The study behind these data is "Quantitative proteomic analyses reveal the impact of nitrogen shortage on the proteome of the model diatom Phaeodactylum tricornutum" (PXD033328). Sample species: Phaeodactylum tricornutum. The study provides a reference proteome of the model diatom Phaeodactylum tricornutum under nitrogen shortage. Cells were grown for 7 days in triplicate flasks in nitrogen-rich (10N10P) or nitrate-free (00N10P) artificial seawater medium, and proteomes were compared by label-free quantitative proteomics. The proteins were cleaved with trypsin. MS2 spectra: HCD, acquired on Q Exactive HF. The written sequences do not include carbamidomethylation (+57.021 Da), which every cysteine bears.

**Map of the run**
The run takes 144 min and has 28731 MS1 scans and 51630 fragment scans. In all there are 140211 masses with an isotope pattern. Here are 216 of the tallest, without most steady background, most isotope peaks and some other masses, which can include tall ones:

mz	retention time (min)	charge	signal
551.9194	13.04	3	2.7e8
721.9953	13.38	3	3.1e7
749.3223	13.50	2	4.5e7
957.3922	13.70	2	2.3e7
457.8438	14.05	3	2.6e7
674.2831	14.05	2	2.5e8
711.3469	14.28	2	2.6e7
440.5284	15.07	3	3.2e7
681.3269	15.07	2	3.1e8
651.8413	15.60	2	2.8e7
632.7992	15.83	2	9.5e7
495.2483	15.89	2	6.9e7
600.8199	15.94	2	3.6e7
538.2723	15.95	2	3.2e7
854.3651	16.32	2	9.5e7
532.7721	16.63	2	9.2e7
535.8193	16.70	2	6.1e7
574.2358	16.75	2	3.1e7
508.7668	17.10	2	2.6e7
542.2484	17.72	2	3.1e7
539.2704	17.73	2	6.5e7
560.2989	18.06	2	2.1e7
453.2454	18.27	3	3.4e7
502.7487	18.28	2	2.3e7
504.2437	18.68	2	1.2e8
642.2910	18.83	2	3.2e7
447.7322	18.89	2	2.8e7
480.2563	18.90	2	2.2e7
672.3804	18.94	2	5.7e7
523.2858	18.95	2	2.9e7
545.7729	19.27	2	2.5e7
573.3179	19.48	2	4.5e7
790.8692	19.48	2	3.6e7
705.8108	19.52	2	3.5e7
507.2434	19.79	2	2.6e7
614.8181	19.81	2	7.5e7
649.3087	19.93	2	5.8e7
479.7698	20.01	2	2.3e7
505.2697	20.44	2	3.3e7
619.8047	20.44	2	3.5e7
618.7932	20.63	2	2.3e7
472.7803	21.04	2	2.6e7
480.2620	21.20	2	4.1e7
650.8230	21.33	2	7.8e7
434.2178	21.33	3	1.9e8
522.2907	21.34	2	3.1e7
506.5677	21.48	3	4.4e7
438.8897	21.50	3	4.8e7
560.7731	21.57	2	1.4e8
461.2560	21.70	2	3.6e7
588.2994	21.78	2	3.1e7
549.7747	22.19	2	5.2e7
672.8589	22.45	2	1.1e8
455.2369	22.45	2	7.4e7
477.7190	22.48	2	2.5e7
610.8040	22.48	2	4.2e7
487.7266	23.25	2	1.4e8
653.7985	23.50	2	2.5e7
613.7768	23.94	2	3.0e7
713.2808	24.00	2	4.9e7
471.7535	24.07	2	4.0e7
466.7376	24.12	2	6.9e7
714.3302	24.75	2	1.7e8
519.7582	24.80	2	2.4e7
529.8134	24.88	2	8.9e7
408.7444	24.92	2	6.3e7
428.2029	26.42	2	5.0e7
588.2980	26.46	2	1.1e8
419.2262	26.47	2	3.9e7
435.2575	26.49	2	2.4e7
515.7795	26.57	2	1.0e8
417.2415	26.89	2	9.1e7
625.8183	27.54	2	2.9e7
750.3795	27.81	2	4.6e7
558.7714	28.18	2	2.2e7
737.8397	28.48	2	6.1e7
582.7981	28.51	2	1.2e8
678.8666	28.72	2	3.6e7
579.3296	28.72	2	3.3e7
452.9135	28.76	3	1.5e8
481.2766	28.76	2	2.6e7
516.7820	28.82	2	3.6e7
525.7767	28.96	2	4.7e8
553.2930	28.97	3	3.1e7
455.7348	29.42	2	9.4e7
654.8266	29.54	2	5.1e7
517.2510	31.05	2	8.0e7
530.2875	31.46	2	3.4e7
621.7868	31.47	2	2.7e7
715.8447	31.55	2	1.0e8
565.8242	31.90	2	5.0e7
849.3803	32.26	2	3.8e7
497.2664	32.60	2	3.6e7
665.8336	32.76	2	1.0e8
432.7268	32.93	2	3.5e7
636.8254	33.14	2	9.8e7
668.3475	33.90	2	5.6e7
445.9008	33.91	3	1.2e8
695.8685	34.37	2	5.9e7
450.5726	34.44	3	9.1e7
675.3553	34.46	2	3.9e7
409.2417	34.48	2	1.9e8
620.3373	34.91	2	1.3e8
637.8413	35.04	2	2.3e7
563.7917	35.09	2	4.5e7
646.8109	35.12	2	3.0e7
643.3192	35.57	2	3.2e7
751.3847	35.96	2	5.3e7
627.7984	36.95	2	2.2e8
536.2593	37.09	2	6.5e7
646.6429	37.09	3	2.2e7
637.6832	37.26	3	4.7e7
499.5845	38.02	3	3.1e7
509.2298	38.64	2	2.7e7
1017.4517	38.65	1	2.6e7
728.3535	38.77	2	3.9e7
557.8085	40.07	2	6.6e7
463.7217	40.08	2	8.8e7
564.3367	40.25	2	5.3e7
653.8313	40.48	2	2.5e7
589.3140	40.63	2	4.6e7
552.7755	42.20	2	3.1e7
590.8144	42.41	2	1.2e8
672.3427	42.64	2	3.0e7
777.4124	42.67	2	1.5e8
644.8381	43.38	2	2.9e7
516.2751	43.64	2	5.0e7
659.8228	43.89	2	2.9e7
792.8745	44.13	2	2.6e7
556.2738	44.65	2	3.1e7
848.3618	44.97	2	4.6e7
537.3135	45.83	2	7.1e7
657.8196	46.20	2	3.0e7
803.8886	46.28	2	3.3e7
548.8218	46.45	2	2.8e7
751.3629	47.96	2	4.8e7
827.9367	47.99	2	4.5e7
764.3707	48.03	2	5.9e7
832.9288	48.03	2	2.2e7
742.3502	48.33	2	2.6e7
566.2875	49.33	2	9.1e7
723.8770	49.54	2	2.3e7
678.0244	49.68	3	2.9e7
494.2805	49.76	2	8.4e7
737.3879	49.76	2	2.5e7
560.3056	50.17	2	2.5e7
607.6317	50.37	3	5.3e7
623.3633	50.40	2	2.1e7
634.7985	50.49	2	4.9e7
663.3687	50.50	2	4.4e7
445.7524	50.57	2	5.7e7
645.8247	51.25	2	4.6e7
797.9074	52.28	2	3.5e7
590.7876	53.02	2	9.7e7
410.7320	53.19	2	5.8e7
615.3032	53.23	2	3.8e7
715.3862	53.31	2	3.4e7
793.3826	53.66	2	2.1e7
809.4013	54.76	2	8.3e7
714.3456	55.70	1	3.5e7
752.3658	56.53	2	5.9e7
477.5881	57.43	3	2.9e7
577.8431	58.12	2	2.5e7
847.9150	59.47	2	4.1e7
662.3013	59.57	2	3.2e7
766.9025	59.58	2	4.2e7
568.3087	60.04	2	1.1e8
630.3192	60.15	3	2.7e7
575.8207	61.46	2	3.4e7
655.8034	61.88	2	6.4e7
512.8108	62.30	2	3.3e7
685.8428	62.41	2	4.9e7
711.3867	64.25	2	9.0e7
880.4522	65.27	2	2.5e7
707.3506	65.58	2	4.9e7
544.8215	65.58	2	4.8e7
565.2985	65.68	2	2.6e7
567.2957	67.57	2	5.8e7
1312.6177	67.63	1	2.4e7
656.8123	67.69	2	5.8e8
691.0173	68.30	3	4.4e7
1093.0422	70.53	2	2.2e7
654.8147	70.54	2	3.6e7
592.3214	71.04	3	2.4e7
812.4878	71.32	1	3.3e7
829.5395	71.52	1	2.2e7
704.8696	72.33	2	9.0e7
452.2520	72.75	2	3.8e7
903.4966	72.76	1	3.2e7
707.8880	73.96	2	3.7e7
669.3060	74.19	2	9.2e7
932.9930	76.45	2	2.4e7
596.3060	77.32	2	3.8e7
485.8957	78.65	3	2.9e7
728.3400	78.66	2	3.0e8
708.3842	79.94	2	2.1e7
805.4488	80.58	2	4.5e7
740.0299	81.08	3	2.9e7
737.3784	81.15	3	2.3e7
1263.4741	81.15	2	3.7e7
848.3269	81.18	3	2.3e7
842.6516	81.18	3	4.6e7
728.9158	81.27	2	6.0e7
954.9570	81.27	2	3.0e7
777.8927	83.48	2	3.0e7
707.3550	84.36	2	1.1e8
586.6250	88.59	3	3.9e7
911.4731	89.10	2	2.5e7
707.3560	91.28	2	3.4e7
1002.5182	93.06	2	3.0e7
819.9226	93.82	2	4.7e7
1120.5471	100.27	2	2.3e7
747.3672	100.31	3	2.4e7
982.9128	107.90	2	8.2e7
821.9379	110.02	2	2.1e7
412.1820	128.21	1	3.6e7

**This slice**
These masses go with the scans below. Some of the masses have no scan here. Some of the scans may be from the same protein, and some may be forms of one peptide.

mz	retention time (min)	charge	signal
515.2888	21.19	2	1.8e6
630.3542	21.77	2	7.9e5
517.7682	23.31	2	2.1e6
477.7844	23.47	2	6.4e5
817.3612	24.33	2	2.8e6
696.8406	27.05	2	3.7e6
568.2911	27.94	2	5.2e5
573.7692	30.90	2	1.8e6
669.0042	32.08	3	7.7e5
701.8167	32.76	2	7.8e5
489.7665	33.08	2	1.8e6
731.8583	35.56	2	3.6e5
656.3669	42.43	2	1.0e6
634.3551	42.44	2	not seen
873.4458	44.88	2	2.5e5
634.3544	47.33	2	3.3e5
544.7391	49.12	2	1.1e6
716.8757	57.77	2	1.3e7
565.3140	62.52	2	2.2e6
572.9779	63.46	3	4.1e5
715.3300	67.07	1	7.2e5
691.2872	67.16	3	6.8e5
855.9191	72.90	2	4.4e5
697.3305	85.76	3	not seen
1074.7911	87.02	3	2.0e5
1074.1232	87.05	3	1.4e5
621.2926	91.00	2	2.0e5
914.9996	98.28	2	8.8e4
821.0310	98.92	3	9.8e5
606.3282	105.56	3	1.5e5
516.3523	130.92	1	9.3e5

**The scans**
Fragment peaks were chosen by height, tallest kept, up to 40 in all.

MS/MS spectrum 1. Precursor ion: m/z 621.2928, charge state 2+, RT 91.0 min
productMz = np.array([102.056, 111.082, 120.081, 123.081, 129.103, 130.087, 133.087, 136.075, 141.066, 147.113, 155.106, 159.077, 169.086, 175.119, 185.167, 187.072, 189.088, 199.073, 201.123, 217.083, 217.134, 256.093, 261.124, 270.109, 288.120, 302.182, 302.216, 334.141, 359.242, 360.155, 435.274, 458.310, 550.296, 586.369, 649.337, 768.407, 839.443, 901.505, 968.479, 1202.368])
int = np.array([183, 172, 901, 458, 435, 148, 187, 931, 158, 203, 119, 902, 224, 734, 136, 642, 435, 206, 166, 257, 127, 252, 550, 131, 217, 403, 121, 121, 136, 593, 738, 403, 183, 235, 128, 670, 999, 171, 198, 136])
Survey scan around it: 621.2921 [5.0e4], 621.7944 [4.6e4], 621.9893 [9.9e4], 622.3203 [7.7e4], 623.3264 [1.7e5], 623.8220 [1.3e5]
Peptide call: DASEAFADFLR (99%)
Interpreted peaks:
ion	m/z
y7+	839.443
a2+	159.077
Imm-F	120.081
y3+	435.274
y1+	175.119
y6+	768.407
b2+	187.072
int(SE-CO)	189.088
int(SE)	217.083
b3-H2O+	256.093
int(ASE)	288.120
int(SE-H2O)	199.073
y8+	968.479
Imm-E	102.056
y4+	550.296
int(ASE-H2O)	270.109
int(FAD)	334.141

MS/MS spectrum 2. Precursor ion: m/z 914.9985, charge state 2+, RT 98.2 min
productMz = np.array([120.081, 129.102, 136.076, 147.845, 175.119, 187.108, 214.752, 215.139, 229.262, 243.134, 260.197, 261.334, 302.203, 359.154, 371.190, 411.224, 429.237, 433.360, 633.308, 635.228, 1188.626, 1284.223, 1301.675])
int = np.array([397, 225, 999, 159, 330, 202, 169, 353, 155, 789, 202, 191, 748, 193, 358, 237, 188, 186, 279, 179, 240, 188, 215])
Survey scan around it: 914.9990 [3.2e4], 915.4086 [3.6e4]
Peptide call: ELVSVISGGAVAIDEELK (90%)
Interpreted peaks:
ion	m/z
b2+	243.134
a2+	215.139
y5+	633.308
y12+	1188.626
b4-H2O+	411.224
y1-H2O+	129.102
y13+	1301.675
y2+	260.197
b4+	429.237

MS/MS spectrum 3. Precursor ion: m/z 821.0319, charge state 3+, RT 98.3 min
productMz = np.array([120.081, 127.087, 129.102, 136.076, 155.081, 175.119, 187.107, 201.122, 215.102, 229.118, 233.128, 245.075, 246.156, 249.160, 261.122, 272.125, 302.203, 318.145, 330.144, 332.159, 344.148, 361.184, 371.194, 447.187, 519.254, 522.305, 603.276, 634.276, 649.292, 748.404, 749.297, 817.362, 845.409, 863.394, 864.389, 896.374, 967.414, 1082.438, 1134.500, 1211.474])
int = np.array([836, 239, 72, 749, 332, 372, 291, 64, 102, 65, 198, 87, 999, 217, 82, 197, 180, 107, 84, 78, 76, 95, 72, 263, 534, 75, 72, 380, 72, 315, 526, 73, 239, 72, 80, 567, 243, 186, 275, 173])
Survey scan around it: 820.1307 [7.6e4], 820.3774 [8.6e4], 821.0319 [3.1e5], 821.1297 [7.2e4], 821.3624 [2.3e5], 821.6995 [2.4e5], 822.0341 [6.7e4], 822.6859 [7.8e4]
Peptide call: LNQYTGWCDVNLTSTGEM[+15.9949]EAR (60%)
Interpreted peaks:
ion	m/z
y2+	246.156
Imm-Y	136.076
y8+	896.374
b4+	519.254
y1+	175.119
b7+	863.394
b5-NH3+	603.276

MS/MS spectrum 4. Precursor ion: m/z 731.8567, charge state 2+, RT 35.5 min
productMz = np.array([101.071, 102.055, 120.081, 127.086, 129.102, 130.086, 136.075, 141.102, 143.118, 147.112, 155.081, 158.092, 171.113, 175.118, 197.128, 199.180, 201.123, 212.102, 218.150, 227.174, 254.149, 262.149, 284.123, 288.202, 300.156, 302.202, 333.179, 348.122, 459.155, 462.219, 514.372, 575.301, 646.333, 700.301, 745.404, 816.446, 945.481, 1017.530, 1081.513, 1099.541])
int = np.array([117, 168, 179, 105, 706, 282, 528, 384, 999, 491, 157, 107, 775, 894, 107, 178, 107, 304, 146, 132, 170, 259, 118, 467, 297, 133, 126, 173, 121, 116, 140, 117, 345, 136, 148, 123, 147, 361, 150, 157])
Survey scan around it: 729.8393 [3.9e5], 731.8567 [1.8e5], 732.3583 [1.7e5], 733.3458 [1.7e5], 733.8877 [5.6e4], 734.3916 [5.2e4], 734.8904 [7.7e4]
Peptide call: AVEAM[+15.9949]EAVALEDAK (99%)
Interpreted peaks:
ion	m/z
a2+	143.118
b2+	171.113
y1-H2O+	129.102
y1+	147.112
y6+	646.333
b3+	300.156
y1-NH3+	130.086
int(EAM[+15.9949])	348.122
Imm-E	102.055
y7+	745.404
y9+	945.481
y2+	218.150
b7-H2O+	700.301
y3+	333.179
y8+	816.446
y5+	575.301
y4+	462.219
y2-NH3+	201.123

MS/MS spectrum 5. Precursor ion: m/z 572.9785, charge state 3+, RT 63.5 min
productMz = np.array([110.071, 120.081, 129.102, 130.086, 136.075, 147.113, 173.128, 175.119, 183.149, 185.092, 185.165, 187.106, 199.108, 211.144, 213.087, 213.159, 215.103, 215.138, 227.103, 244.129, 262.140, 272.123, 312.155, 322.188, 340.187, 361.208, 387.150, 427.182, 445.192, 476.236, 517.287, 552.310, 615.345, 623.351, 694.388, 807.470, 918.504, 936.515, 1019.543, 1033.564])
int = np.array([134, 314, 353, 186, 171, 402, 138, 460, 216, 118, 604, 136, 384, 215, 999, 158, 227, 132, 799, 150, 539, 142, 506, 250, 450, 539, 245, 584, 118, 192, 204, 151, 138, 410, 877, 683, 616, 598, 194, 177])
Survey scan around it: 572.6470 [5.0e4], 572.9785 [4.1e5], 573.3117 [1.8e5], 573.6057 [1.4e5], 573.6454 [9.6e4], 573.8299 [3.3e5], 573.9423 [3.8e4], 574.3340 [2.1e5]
Peptide call: LVGDVDVTPEKIEFR (90%)
Interpreted peaks:
ion	m/z
y7+	918.504
a2+	185.165
y1+	175.119
Imm-F	120.081
y2+	322.188
y8+	1019.543
b2+	213.159
Probable second peptide in the scan: LPEIAATIYR (2+, m/z 573.83): b2+ 211.144, b3+ 340.187, y4+ 552.310, y5+ 623.351, y6+ 694.388, y7+ 807.470, y8+ 936.515, y9+ 1033.564

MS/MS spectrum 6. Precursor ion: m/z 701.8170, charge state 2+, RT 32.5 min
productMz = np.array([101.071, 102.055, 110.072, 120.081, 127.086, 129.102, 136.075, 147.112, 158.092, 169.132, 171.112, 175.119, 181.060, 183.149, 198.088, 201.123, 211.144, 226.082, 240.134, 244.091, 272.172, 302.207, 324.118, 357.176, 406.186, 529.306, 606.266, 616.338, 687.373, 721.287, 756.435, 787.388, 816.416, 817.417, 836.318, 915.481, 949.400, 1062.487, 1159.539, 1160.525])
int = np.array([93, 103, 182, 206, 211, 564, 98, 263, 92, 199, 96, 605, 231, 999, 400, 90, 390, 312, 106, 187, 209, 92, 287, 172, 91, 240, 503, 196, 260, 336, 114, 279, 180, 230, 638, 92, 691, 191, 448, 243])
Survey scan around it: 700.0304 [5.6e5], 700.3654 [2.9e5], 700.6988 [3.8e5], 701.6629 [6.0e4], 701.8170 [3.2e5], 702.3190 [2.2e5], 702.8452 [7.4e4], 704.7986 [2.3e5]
Peptide call: QDPIIDDAECAR (99%)
Interpreted peaks:
ion	m/z
int(PI-CO)	183.149
y8+	949.400
y7+	836.318
y1+	175.119
y5+	606.266
y10+	1159.539
int(PI)	211.144
y6+	721.287
b2-H2O+	226.082
b3-NH3+	324.118
y9+	1062.487
b2+	244.091
Imm-E	102.055
a1+	101.071
y1-NH3+	158.092
y3+	406.186

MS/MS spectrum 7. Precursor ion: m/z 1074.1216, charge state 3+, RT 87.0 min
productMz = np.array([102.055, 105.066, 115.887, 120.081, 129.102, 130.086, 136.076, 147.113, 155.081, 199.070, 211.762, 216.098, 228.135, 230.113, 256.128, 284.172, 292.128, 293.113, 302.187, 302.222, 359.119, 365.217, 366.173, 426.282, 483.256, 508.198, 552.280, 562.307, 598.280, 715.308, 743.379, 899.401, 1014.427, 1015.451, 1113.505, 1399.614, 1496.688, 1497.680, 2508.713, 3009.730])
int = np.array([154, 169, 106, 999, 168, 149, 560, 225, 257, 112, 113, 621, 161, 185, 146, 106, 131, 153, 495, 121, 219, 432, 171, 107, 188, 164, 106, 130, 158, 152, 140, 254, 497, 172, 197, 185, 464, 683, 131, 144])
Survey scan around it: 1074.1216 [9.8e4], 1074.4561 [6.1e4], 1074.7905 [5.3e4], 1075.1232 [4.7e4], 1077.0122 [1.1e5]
Peptide call: SQYEAGYYENDEFQPGTQVDFEEEFAK (90%)
Interpreted peaks:
ion	m/z
Imm-F	120.081
y13+ iso1	1497.680
b2+	216.098
Imm-Y	136.076
y8+	1014.427
y13+	1496.688
y3+	365.217
int(PG)	155.081
y7+	899.401
y1+	147.113
int(END)	359.119
y9+	1113.505
int(PGTQV)	483.256
y12+	1399.614
int(TQ)	230.113
y1-H2O+	129.102
b4+	508.198
int(QV)	228.135
int(PGTQVD)	598.280
Imm-E	102.055
int(YE)	293.113
y1-NH3+	130.086
int(PGT)	256.128
int(QY)	292.128
b2-NH3+	199.070

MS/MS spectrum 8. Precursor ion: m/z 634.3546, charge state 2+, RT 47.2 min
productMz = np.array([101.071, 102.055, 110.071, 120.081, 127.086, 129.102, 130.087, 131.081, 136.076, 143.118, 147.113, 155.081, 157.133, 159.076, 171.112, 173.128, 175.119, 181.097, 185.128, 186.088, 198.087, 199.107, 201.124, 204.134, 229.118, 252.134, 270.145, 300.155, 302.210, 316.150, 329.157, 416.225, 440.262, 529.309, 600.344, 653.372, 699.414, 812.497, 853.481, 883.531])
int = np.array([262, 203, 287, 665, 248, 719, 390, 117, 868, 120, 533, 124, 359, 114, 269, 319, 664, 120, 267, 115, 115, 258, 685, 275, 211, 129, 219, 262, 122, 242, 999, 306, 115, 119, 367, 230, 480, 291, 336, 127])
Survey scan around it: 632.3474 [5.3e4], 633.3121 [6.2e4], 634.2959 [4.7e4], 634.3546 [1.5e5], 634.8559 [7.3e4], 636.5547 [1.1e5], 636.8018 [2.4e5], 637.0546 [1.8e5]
Peptide call: TVDLSVGGVPPAR (90%)
Interpreted peaks:
ion	m/z
b2+	201.124
y1+	175.119
a2+	173.128
b3+	316.150
y7+	653.372
y4+	440.262

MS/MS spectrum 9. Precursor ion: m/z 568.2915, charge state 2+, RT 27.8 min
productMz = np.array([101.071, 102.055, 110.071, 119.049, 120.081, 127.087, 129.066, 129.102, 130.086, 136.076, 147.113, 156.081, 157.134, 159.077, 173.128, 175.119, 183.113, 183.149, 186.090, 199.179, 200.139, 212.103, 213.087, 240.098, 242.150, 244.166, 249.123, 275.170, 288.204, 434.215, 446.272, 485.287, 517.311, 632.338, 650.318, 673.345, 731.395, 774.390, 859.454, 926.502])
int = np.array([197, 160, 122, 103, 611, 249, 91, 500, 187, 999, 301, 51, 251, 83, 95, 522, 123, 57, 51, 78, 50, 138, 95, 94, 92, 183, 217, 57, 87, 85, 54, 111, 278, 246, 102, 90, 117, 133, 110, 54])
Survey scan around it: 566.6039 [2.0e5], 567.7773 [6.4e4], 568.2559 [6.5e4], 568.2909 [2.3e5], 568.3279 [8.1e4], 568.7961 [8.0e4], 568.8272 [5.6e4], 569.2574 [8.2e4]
Peptide call: FEQVDAGTIR (99%)
Interpreted peaks:
ion	m/z
Imm-F	120.081
y1+	175.119
y5+	517.311
y6+	632.338
a2+	249.123
Imm-Q	101.071
Imm-E	102.055
y7+	731.395
y8+	859.454
y2+	288.204
y4+	446.272

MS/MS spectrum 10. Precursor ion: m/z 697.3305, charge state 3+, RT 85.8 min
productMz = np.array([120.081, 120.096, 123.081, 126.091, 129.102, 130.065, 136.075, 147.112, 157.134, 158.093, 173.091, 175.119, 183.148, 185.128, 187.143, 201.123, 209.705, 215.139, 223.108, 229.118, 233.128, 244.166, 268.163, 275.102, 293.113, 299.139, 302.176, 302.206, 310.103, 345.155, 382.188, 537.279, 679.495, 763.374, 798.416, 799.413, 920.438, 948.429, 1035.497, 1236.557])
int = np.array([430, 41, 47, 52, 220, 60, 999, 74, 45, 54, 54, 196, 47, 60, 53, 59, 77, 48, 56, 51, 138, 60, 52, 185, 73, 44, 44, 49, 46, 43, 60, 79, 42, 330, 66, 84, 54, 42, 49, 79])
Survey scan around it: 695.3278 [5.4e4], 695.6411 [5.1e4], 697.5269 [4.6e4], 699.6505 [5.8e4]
Peptide call: [+42.0106]-SYYITAISNSGGAPEQAYR (90%)
Interpreted peaks:
ion	m/z
Imm-Y	136.075
y6+	763.374
y1+	175.119
b2-H2O+	275.102
y4+	537.279
y12+	1236.557
b2+	293.113
int(AI)	185.128
y6++	382.188
int(IS)	201.123
int(TA)	173.091
y1-NH3+	158.093
int(IT-CO)	187.143
int(IT)	215.139
int(AI-CO)	157.134

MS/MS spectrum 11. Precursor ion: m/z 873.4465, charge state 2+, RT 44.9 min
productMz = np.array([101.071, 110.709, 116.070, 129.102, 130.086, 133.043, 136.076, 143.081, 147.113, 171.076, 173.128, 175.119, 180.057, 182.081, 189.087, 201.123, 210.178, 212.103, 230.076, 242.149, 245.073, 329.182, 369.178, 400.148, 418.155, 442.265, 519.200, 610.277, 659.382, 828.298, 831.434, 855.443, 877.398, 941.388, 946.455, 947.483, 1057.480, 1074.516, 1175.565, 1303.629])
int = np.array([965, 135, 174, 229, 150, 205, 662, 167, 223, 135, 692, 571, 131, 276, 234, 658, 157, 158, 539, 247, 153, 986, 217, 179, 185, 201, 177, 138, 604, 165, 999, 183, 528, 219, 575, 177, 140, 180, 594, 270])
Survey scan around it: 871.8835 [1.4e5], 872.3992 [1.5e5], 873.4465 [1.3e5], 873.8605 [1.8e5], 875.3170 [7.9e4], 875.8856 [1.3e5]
Peptide call: SLQLQTQN[+0.9840]GDGTLNVR with an M+1 precursor (55%)
Interpreted peaks:
ion	m/z
y8+	831.434
b3+	329.182
Imm-Q	101.071
a2+	173.128
b2+	201.123
y6+	659.382
y11+	1175.565
y9+	946.455
y1+	175.119
int(GDG)	230.076
y12+	1303.629
int(LQ)	242.149
b4+	442.265
y10+	1074.516
y10-NH3+	1057.480

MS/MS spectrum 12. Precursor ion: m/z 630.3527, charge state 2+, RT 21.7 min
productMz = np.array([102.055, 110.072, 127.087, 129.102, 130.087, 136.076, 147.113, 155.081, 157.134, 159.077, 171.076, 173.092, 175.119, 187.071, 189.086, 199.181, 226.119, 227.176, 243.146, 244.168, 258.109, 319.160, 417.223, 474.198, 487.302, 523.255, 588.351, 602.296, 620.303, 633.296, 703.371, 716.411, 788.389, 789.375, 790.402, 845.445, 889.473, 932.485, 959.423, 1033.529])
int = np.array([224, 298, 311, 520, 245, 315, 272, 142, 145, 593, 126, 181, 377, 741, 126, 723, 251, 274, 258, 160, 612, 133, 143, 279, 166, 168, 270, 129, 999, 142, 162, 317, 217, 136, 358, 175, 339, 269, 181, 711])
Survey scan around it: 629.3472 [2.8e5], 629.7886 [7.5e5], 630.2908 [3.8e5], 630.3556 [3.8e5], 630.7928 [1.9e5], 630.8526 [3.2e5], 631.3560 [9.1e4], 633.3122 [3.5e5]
Peptide call: LITSEQTAAVAR (99%)
Interpreted peaks:
ion	m/z
a2+	199.181
y10+	1033.529
y1+	175.119
y7+	716.411
b2+	227.176
y6+	588.351
y9+	932.485
Imm-E	102.055
y8+	845.445
y5+	487.302
Probable second peptide in the scan: DALDSHPGFGDK (2+, m/z 629.79): y1+ 147.113, b2+ 187.071, y3+ 319.160, y5+ 523.255, y6+ 620.303, y9+ 959.423

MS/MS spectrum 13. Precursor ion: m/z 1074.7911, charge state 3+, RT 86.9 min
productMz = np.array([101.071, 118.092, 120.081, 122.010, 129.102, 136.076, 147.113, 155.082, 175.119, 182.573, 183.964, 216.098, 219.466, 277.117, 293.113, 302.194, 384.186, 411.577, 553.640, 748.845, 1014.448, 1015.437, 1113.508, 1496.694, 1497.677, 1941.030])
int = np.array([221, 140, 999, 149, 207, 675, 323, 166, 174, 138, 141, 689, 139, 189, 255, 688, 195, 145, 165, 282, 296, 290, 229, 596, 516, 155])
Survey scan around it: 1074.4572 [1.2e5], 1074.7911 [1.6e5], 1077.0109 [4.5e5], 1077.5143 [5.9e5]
Peptide call: SQYEAGYYENDEFQPGTQVDFEEEFAK with an M+2 precursor (55%)
Interpreted peaks:
ion	m/z
Imm-F	120.081
b2+	216.098
Imm-Y	136.076
y13+	1496.694
y1+	147.113
y8+	1014.448
y13++	748.845
int(YE)	293.113
y9+	1113.508
Imm-Q	101.071
y1-H2O+	129.102
int(QPGT)	384.186
int(EF)	277.117
int(PG)	155.082

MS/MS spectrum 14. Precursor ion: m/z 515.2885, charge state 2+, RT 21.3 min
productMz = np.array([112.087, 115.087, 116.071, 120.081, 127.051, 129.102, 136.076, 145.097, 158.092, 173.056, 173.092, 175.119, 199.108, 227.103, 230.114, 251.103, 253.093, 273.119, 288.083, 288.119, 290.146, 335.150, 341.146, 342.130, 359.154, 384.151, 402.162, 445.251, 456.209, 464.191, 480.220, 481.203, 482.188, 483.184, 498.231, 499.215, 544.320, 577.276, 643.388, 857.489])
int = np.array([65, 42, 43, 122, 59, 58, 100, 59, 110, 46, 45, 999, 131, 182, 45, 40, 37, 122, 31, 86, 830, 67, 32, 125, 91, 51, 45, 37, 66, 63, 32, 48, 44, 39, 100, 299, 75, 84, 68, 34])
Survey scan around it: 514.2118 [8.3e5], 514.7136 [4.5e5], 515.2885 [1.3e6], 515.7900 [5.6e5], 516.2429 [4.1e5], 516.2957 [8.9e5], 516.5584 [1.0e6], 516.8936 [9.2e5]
Peptide call: TADVVVAAAGR (99%)
Interpreted peaks:
ion	m/z
y1+	175.119
y1-NH3+	158.092
b3+	288.119
y6+	544.320
y7+	643.388
Imm-R-NH3	112.087
a2+	145.097
b2+	173.092
y5+	445.251
y9+	857.489

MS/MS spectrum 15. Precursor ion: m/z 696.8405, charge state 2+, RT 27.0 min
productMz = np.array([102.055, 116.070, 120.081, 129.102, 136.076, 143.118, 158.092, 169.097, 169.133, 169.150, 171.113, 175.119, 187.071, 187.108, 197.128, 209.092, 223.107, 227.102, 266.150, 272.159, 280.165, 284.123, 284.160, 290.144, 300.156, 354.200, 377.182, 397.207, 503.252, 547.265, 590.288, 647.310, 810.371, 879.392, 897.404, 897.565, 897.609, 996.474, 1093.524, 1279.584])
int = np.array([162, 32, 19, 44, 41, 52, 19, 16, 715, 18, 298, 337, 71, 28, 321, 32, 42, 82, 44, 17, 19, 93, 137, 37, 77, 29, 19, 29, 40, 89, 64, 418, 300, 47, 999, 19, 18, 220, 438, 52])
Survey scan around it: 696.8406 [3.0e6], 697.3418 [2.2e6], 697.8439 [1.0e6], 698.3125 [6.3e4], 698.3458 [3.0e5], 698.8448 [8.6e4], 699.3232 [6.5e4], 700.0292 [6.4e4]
Peptide call: LGEPVSYGSNVDR (99%)
Interpreted peaks:
ion	m/z
y8+	897.404
int(PV-CO)	169.133
y10+	1093.524
y6+	647.310
y1+	175.119
int(PV)	197.128
y7+	810.371
b2+	171.113
y9+	996.474
Imm-E	102.055
int(PVS)	284.160
int(GEP)	284.123
y10++	547.265
int(EP)	227.102
b3+	300.156
int(GE)	187.071
y5+	590.288
y12+	1279.584
a2+	143.118
y8-H2O+	879.392
int(PVS-H2O)	266.150
Imm-Y	136.076
y4+	503.252
y2+	290.144
int(EP-H2O)	209.092
b4+	397.207
int(VS)	187.108
y1-NH3+	158.092
a3+	272.159
int(VS-H2O)	169.097

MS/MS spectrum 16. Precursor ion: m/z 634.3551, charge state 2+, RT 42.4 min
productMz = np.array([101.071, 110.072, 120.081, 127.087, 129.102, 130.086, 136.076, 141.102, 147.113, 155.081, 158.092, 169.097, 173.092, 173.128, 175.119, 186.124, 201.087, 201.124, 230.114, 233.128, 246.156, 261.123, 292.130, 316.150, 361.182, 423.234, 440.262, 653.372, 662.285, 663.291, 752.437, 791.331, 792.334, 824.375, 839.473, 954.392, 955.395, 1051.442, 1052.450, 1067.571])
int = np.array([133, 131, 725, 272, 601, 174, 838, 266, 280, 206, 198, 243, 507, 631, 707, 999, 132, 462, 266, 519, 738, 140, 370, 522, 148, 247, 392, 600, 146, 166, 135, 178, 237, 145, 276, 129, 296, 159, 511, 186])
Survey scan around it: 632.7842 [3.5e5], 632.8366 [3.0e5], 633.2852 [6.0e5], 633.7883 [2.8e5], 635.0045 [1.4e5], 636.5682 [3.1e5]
The same precursor as scan 8, but 5 min earlier. Shared peaks include scan 8's b2+, b3+, y1+, y4+ and y7+.
Peptide call: TVDLSVGGVPPAR (99%)
Interpreted peaks:
ion	m/z
y2+	246.156
y1+	175.119
a2+	173.128
y7+	653.372
b3+	316.150
b2+	201.124
y4+	440.262
y9+	839.473
y4-NH3+	423.234
y1-NH3+	158.092
y8+	752.437

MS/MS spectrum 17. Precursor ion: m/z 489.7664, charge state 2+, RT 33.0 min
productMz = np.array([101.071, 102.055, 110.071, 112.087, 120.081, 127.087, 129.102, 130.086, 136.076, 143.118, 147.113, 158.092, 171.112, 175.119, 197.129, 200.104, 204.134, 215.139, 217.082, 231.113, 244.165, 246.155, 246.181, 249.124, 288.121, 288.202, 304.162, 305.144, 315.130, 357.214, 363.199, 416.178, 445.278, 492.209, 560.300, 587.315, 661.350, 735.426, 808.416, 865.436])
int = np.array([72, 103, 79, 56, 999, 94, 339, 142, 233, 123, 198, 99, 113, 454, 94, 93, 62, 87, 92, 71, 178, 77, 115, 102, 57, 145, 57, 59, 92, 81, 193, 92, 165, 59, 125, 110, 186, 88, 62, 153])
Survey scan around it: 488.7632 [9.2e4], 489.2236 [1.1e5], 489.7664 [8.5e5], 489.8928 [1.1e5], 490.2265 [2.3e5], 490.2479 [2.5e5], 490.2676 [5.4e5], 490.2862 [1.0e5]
Peptide call: LGFTDAQVK (99%)
Interpreted peaks:
ion	m/z
Imm-F	120.081
y1-H2O+	129.102
y1+	147.113
y6+	661.350
y4+	445.278
y8+	865.436
y1-NH3+	130.086
y5+	560.300
a2+	143.118
y2+	246.181
b2+	171.112
int(FT)	249.124
int(AQ)	200.104
int(TD)	217.082
int(DAQ)	315.130
int(TDAQ)	416.178
y3-NH3+	357.214
Imm-Q	101.071
int(FT-H2O)	231.113
y7+	808.416
int(TDA)	288.121

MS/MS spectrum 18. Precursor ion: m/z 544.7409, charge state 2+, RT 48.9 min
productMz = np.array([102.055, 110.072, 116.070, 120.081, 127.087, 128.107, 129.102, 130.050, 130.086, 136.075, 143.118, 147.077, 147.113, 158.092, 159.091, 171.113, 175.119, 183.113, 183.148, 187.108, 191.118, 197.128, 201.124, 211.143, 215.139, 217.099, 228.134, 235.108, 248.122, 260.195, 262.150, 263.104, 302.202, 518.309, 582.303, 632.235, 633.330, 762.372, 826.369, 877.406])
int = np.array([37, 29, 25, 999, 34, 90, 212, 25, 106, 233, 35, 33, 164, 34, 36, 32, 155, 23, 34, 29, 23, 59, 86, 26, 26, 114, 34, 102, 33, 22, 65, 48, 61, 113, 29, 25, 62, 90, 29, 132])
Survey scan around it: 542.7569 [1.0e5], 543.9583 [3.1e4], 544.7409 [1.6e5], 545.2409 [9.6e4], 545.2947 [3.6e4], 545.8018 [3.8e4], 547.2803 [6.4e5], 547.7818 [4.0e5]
Peptide call: FDEDLM[+15.9949]FR (90%)
Interpreted peaks:
ion	m/z
Imm-F	120.081
y1+	175.119
y7-CH4SO+	877.406
y4-CH4SO+	518.309
a2+	235.108
b2+	263.104
Imm-E	102.055
y1-NH3+	158.092
y6+	826.369
y4+	582.303

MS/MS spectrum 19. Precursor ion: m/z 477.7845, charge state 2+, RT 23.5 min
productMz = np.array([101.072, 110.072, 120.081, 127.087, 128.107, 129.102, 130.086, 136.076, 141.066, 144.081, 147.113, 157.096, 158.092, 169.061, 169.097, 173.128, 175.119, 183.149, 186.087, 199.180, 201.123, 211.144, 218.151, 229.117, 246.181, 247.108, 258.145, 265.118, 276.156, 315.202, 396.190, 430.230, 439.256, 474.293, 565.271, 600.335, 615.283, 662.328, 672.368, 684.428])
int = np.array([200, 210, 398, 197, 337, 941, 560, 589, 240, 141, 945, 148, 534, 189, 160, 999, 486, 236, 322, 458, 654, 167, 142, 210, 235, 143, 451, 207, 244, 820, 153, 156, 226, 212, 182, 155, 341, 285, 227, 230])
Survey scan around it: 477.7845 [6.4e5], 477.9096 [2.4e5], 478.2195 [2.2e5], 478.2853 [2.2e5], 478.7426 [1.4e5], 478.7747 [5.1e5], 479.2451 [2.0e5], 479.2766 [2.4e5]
Peptide call: ILQAVDPAK (99%)
Interpreted peaks:
ion	m/z
y1+	147.113
y1-H2O+	129.102
y3+	315.202
y2-NH3+	201.123
y1-NH3+	130.086
a2+	199.180
Imm-Q	101.072
y4+	430.230
y6+	600.335
y2+	218.151

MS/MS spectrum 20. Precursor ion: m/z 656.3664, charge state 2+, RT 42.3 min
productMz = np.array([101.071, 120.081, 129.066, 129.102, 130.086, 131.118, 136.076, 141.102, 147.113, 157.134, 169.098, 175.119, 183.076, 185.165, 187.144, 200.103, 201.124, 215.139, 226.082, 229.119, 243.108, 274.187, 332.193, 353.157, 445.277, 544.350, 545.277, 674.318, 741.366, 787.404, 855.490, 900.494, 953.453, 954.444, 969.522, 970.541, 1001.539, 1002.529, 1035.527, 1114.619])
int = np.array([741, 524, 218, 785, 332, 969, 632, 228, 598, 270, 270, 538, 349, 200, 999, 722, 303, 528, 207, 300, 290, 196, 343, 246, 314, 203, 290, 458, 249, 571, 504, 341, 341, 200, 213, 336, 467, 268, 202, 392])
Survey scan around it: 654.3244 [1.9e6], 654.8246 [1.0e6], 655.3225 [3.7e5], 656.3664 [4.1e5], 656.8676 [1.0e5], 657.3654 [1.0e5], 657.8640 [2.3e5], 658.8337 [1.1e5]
Peptide call: TLQNPDVVLGGAK (99%)
Interpreted peaks:
ion	m/z
a2+	187.144
y1-H2O+	129.102
Imm-Q	101.071
y1+	147.113
b2+	215.139
y9+	855.490
y4+	332.193
y1-NH3+	130.086
y5+	445.277
y2-NH3+	201.124
y6+	544.350
Probable second peptide in the scan: AQLTLLEQQNR (2+, m/z 657.36): y1+ 175.119, b2+ 200.103, y4+ 545.277, y5+ 674.318, y6+ 787.404, y7+ 900.494, y8+ 1001.539, y9+ 1114.619

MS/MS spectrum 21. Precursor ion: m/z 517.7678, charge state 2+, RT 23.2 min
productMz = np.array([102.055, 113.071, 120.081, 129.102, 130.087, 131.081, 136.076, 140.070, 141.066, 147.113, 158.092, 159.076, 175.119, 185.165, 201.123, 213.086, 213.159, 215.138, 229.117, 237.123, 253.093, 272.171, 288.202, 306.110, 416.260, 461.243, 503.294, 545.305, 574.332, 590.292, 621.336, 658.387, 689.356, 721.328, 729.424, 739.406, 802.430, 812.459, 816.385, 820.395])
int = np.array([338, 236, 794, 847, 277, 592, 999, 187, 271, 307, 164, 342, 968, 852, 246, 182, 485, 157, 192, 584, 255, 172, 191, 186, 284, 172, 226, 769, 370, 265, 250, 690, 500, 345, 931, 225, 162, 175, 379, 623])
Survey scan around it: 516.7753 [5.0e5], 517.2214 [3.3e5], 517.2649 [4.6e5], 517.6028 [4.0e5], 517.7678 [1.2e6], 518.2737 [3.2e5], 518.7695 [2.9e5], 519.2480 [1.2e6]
Peptide call: ASM[+15.9949]ALEQLR (99%)
Interpreted peaks:
ion	m/z
y1+	175.119
y6+	729.424
y4+	545.305
y5+	658.387
a2+	131.081
b2+	159.076
Imm-E	102.055
y3+	416.260
b2-H2O+	141.066
y2+	288.202
b3+	306.110
y7-CH4SO+	812.459
y1-NH3+	158.092

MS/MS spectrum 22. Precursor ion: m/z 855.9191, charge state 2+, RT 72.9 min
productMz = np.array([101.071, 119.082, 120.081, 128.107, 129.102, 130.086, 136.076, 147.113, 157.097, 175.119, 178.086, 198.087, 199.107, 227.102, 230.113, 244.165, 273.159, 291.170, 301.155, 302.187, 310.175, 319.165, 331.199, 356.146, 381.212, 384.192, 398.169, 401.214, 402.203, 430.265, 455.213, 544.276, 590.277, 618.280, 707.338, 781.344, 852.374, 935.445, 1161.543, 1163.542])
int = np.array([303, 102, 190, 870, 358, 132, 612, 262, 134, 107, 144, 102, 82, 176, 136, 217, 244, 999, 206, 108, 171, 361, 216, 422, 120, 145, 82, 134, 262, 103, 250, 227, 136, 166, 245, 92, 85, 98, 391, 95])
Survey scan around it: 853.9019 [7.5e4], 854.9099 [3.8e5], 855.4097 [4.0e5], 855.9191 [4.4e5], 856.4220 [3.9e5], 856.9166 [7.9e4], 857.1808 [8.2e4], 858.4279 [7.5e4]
Peptide call: GVQSAENFSVFDVSPK (90%)
Interpreted peaks:
ion	m/z
a2+	129.102
Imm-Q	101.071
y1+	147.113
y2+	244.165
y3+	331.199
Imm-F	120.081
b2+	157.097
y1-NH3+	130.086
y4+	430.265

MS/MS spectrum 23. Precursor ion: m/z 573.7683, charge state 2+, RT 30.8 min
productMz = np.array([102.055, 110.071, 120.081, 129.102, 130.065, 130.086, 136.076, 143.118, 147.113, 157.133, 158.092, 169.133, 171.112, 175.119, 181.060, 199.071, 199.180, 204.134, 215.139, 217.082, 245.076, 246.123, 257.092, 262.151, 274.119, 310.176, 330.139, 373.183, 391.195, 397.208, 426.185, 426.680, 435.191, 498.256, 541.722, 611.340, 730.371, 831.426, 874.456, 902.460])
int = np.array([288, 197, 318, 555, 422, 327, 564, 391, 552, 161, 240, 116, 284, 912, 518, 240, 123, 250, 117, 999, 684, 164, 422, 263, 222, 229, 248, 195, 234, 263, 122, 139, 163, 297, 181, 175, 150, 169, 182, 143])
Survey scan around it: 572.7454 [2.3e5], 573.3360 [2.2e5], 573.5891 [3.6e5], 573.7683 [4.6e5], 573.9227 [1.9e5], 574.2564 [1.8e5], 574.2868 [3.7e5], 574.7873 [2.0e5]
Peptide call: DEAGYITSYK (99%)
Interpreted peaks:
ion	m/z
a2+	217.082
b2+	245.076
Imm-Y	136.076
y1-H2O+	129.102
y1+	147.113
y1-NH3+	130.086
y4+	498.256
Imm-E	102.055
y3+	397.208
y2+	310.176
y5+	611.340
y7+	831.426
y8+	902.460

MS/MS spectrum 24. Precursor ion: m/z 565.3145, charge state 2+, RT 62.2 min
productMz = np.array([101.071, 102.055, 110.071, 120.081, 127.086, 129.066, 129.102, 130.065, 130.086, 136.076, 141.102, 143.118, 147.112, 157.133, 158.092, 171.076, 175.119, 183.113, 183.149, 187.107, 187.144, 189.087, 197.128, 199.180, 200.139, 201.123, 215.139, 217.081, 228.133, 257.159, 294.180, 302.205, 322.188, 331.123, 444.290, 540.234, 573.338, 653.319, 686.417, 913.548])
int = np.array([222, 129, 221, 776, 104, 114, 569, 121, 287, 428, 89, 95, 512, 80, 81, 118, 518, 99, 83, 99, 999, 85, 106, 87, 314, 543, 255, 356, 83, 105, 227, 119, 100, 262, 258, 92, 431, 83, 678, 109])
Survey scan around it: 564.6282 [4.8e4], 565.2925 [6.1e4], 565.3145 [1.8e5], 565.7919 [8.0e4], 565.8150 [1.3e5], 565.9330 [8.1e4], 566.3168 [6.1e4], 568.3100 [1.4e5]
Peptide call: TDNIIEGIVR (99%)
Interpreted peaks:
ion	m/z
y6+	686.417
y1+	175.119
y5+	573.338
b2+	217.081
b3+	331.123
y4+	444.290
Imm-E	102.055
y8+	913.548
y2-NH3+	257.159
a2+	189.087
y1-NH3+	158.092

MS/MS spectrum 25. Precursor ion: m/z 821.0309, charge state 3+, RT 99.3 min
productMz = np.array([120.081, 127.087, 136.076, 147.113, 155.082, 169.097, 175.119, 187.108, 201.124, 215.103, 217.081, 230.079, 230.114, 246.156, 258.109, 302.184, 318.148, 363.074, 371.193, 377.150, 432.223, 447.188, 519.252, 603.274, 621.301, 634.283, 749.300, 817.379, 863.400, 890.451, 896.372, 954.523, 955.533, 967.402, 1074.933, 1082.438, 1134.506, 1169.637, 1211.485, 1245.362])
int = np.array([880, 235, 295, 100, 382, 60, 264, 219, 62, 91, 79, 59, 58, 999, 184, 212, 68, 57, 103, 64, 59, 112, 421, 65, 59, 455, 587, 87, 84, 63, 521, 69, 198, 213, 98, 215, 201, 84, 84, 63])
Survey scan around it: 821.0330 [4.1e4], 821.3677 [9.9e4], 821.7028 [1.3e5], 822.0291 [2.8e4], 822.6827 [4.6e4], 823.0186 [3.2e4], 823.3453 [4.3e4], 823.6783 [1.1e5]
Peptide call: LNQYTGWCDVNLTSTGEM[+15.9949]EAR (65%)
Interpreted peaks:
ion	m/z
y2+	246.156
y8+	896.372
b4+	519.252
Imm-Y	136.076
y1+	175.119
b7+	863.400
b5-NH3+	603.274

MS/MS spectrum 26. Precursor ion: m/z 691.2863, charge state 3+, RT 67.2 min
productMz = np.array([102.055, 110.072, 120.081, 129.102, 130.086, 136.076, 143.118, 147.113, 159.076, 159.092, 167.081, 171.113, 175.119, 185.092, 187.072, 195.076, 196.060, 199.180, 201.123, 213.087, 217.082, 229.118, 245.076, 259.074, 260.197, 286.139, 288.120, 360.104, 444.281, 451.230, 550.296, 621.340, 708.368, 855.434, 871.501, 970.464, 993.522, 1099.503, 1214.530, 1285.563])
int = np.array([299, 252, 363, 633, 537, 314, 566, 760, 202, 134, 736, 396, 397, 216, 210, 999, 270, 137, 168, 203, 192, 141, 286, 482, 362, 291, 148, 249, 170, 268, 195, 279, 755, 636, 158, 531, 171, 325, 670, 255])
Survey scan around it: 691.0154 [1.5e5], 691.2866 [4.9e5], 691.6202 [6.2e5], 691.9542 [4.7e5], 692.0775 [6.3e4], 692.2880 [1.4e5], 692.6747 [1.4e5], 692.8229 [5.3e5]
Peptide call: EM[+15.9949]DDDGDEDYHDFVLLK (60%)
Interpreted peaks:
ion	m/z
y1+	147.113
y1-H2O+	129.102
y1-NH3+	130.086
b2-H2O+	259.074
Imm-F	120.081
y2+	260.197
Imm-Y	136.076
a1+	102.055
Imm-H	110.072
int(DED)	360.104
b2-CH4SO+	213.087
y7+	871.501

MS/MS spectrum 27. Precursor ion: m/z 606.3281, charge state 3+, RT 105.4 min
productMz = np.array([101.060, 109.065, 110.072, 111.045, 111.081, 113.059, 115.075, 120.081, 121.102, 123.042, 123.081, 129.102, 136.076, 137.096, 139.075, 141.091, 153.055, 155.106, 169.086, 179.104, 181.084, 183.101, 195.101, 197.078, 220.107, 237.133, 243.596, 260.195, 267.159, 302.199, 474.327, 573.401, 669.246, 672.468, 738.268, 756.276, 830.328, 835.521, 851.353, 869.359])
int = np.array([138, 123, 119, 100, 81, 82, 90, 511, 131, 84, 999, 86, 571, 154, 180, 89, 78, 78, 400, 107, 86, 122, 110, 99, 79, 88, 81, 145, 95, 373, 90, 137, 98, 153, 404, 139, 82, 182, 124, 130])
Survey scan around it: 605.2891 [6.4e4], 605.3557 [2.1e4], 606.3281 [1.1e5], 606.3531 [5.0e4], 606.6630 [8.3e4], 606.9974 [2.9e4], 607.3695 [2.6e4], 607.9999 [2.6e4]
Peptide call: VHSDDDSILYVVTILK (99%)
Interpreted peaks:
ion	m/z
Imm-Y	136.076
b7-H2O+	738.268
y7+	835.521
y6+	672.468
y2+	260.195
b7+	756.276
y5+	573.401
b8+	869.359
b8-H2O+	851.353
Imm-H	110.072
b6+	669.246
y4+	474.327
b2+	237.133
y1-H2O+	129.102

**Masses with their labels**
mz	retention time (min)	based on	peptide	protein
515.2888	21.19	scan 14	TADVVVAAAGR	Methenyltetrahydrofolate cyclohydrolase (A0A8J9X5X9)
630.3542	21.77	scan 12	LITSEQTAAVAR	Uncharacterized protein (A0A8J9TGU5)
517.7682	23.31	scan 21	ASM[+15.9949]ALEQLR	V-type proton ATPase subunit C (B7FTS7)
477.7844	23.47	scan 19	ILQAVDPAK	Methenyltetrahydrofolate cyclohydrolase (A0A8J9X5X9)
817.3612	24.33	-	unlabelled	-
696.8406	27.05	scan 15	LGEPVSYGSNVDR	V-type proton ATPase subunit C (B7FTS7)
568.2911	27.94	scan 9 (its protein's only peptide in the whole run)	FEQVDAGTIR	Uncharacterized protein (A0A8J9SG66) (rests on one peptide)
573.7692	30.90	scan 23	DEAGYITSYK	Uncharacterized protein (A0A8J9S423)
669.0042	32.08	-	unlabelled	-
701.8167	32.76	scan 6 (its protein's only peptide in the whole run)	QDPIIDDAECAR	Uncharacterized protein (B7G9I6) (rests on one peptide)
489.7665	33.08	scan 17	LGFTDAQVK	Uncharacterized protein (A0A8J9S423)
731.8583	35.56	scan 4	AVEAM[+15.9949]EAVALEDAK	Uncharacterized protein (A0A8J9TGU5)
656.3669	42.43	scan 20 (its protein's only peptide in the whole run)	TLQNPDVVLGGAK	Uncharacterized protein (B7G1L2) (rests on one peptide)
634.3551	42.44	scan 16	TVDLSVGGVPPAR	V-type proton ATPase subunit C (B7FTS7)
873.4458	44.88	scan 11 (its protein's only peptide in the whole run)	SLQLQTQN[+0.9840]GDGTLNVR with an M+1 precursor (uncertain)	Uncharacterized protein (B7G1L2), if the peptide is right (rests on one peptide)
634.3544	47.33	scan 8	TVDLSVGGVPPAR	V-type proton ATPase subunit C (B7FTS7)
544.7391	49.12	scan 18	FDEDLM[+15.9949]FR	Uncharacterized protein (A0A8J9S423)
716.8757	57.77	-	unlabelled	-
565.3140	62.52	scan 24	TDNIIEGIVR	V-type proton ATPase subunit C (B7FTS7)
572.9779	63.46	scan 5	LVGDVDVTPEKIEFR	Uncharacterized protein (A0A8J9S423)
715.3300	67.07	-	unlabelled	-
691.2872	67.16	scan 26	EM[+15.9949]DDDGDEDYHDFVLLK (uncertain)	V-type proton ATPase subunit C (B7FTS7), if the peptide is right
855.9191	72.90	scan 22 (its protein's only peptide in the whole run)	GVQSAENFSVFDVSPK	Pyrroline-5-carboxylate reductase catalytic N-terminal domain-containing protein (A0A8J9X5J1) (rests on one peptide)
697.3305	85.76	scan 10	[+42.0106]-SYYITAISNSGGAPEQAYR	V-type proton ATPase subunit C (B7FTS7)
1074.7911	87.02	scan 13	SQYEAGYYENDEFQPGTQVDFEEEFAK with an M+2 precursor (uncertain)	V-type proton ATPase subunit C (B7FTS7), if the peptide is right
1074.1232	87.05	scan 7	SQYEAGYYENDEFQPGTQVDFEEEFAK	V-type proton ATPase subunit C (B7FTS7)
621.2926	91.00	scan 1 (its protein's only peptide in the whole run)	DASEAFADFLR	Protein with SEL1 motif (B7FS19) (rests on one peptide)
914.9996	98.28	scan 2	ELVSVISGGAVAIDEELK	V-type proton ATPase subunit C (B7FTS7)
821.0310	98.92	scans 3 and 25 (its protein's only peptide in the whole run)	LNQYTGWCDVNLTSTGEM[+15.9949]EAR (uncertain)	Phosphoglycerate mutase (B7FR51), if the peptide is right (rests on one peptide)
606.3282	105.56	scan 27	VHSDDDSILYVVTILK	V-type proton ATPase subunit C (B7FTS7)
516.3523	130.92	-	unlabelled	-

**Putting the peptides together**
- Scans 2, 7, 8, 10, 15, 16, 21, 24 and 27: 8 peptides of V-type proton ATPase subunit C (PHATRDRAFT_55482, B7FTS7). These scans cover residues 2-20, 84-93, 107-119, 139-156, 246-258, 274-316 and 338-346 of its 443 residues. Scans 13 and 26 may belong here too.
- Scans 4 and 12: 2 peptides of Uncharacterized protein (PTTT1_LOCUS11081, A0A8J9TGU5). These scans cover residues 95-106 and 252-265 of its 420 residues.
- Scans 5, 17, 18 and 23: 4 peptides of Uncharacterized protein (PTTT1_LOCUS15101, A0A8J9S423). These scans cover residues 71-79, 137-159 and 177-186 of its 202 residues.
- Scans 14 and 19: 2 peptides of Methenyltetrahydrofolate cyclohydrolase (PTTT1_LOCUS34190, A0A8J9X5X9). These scans cover residues 110-118 and 208-218 of its 300 residues.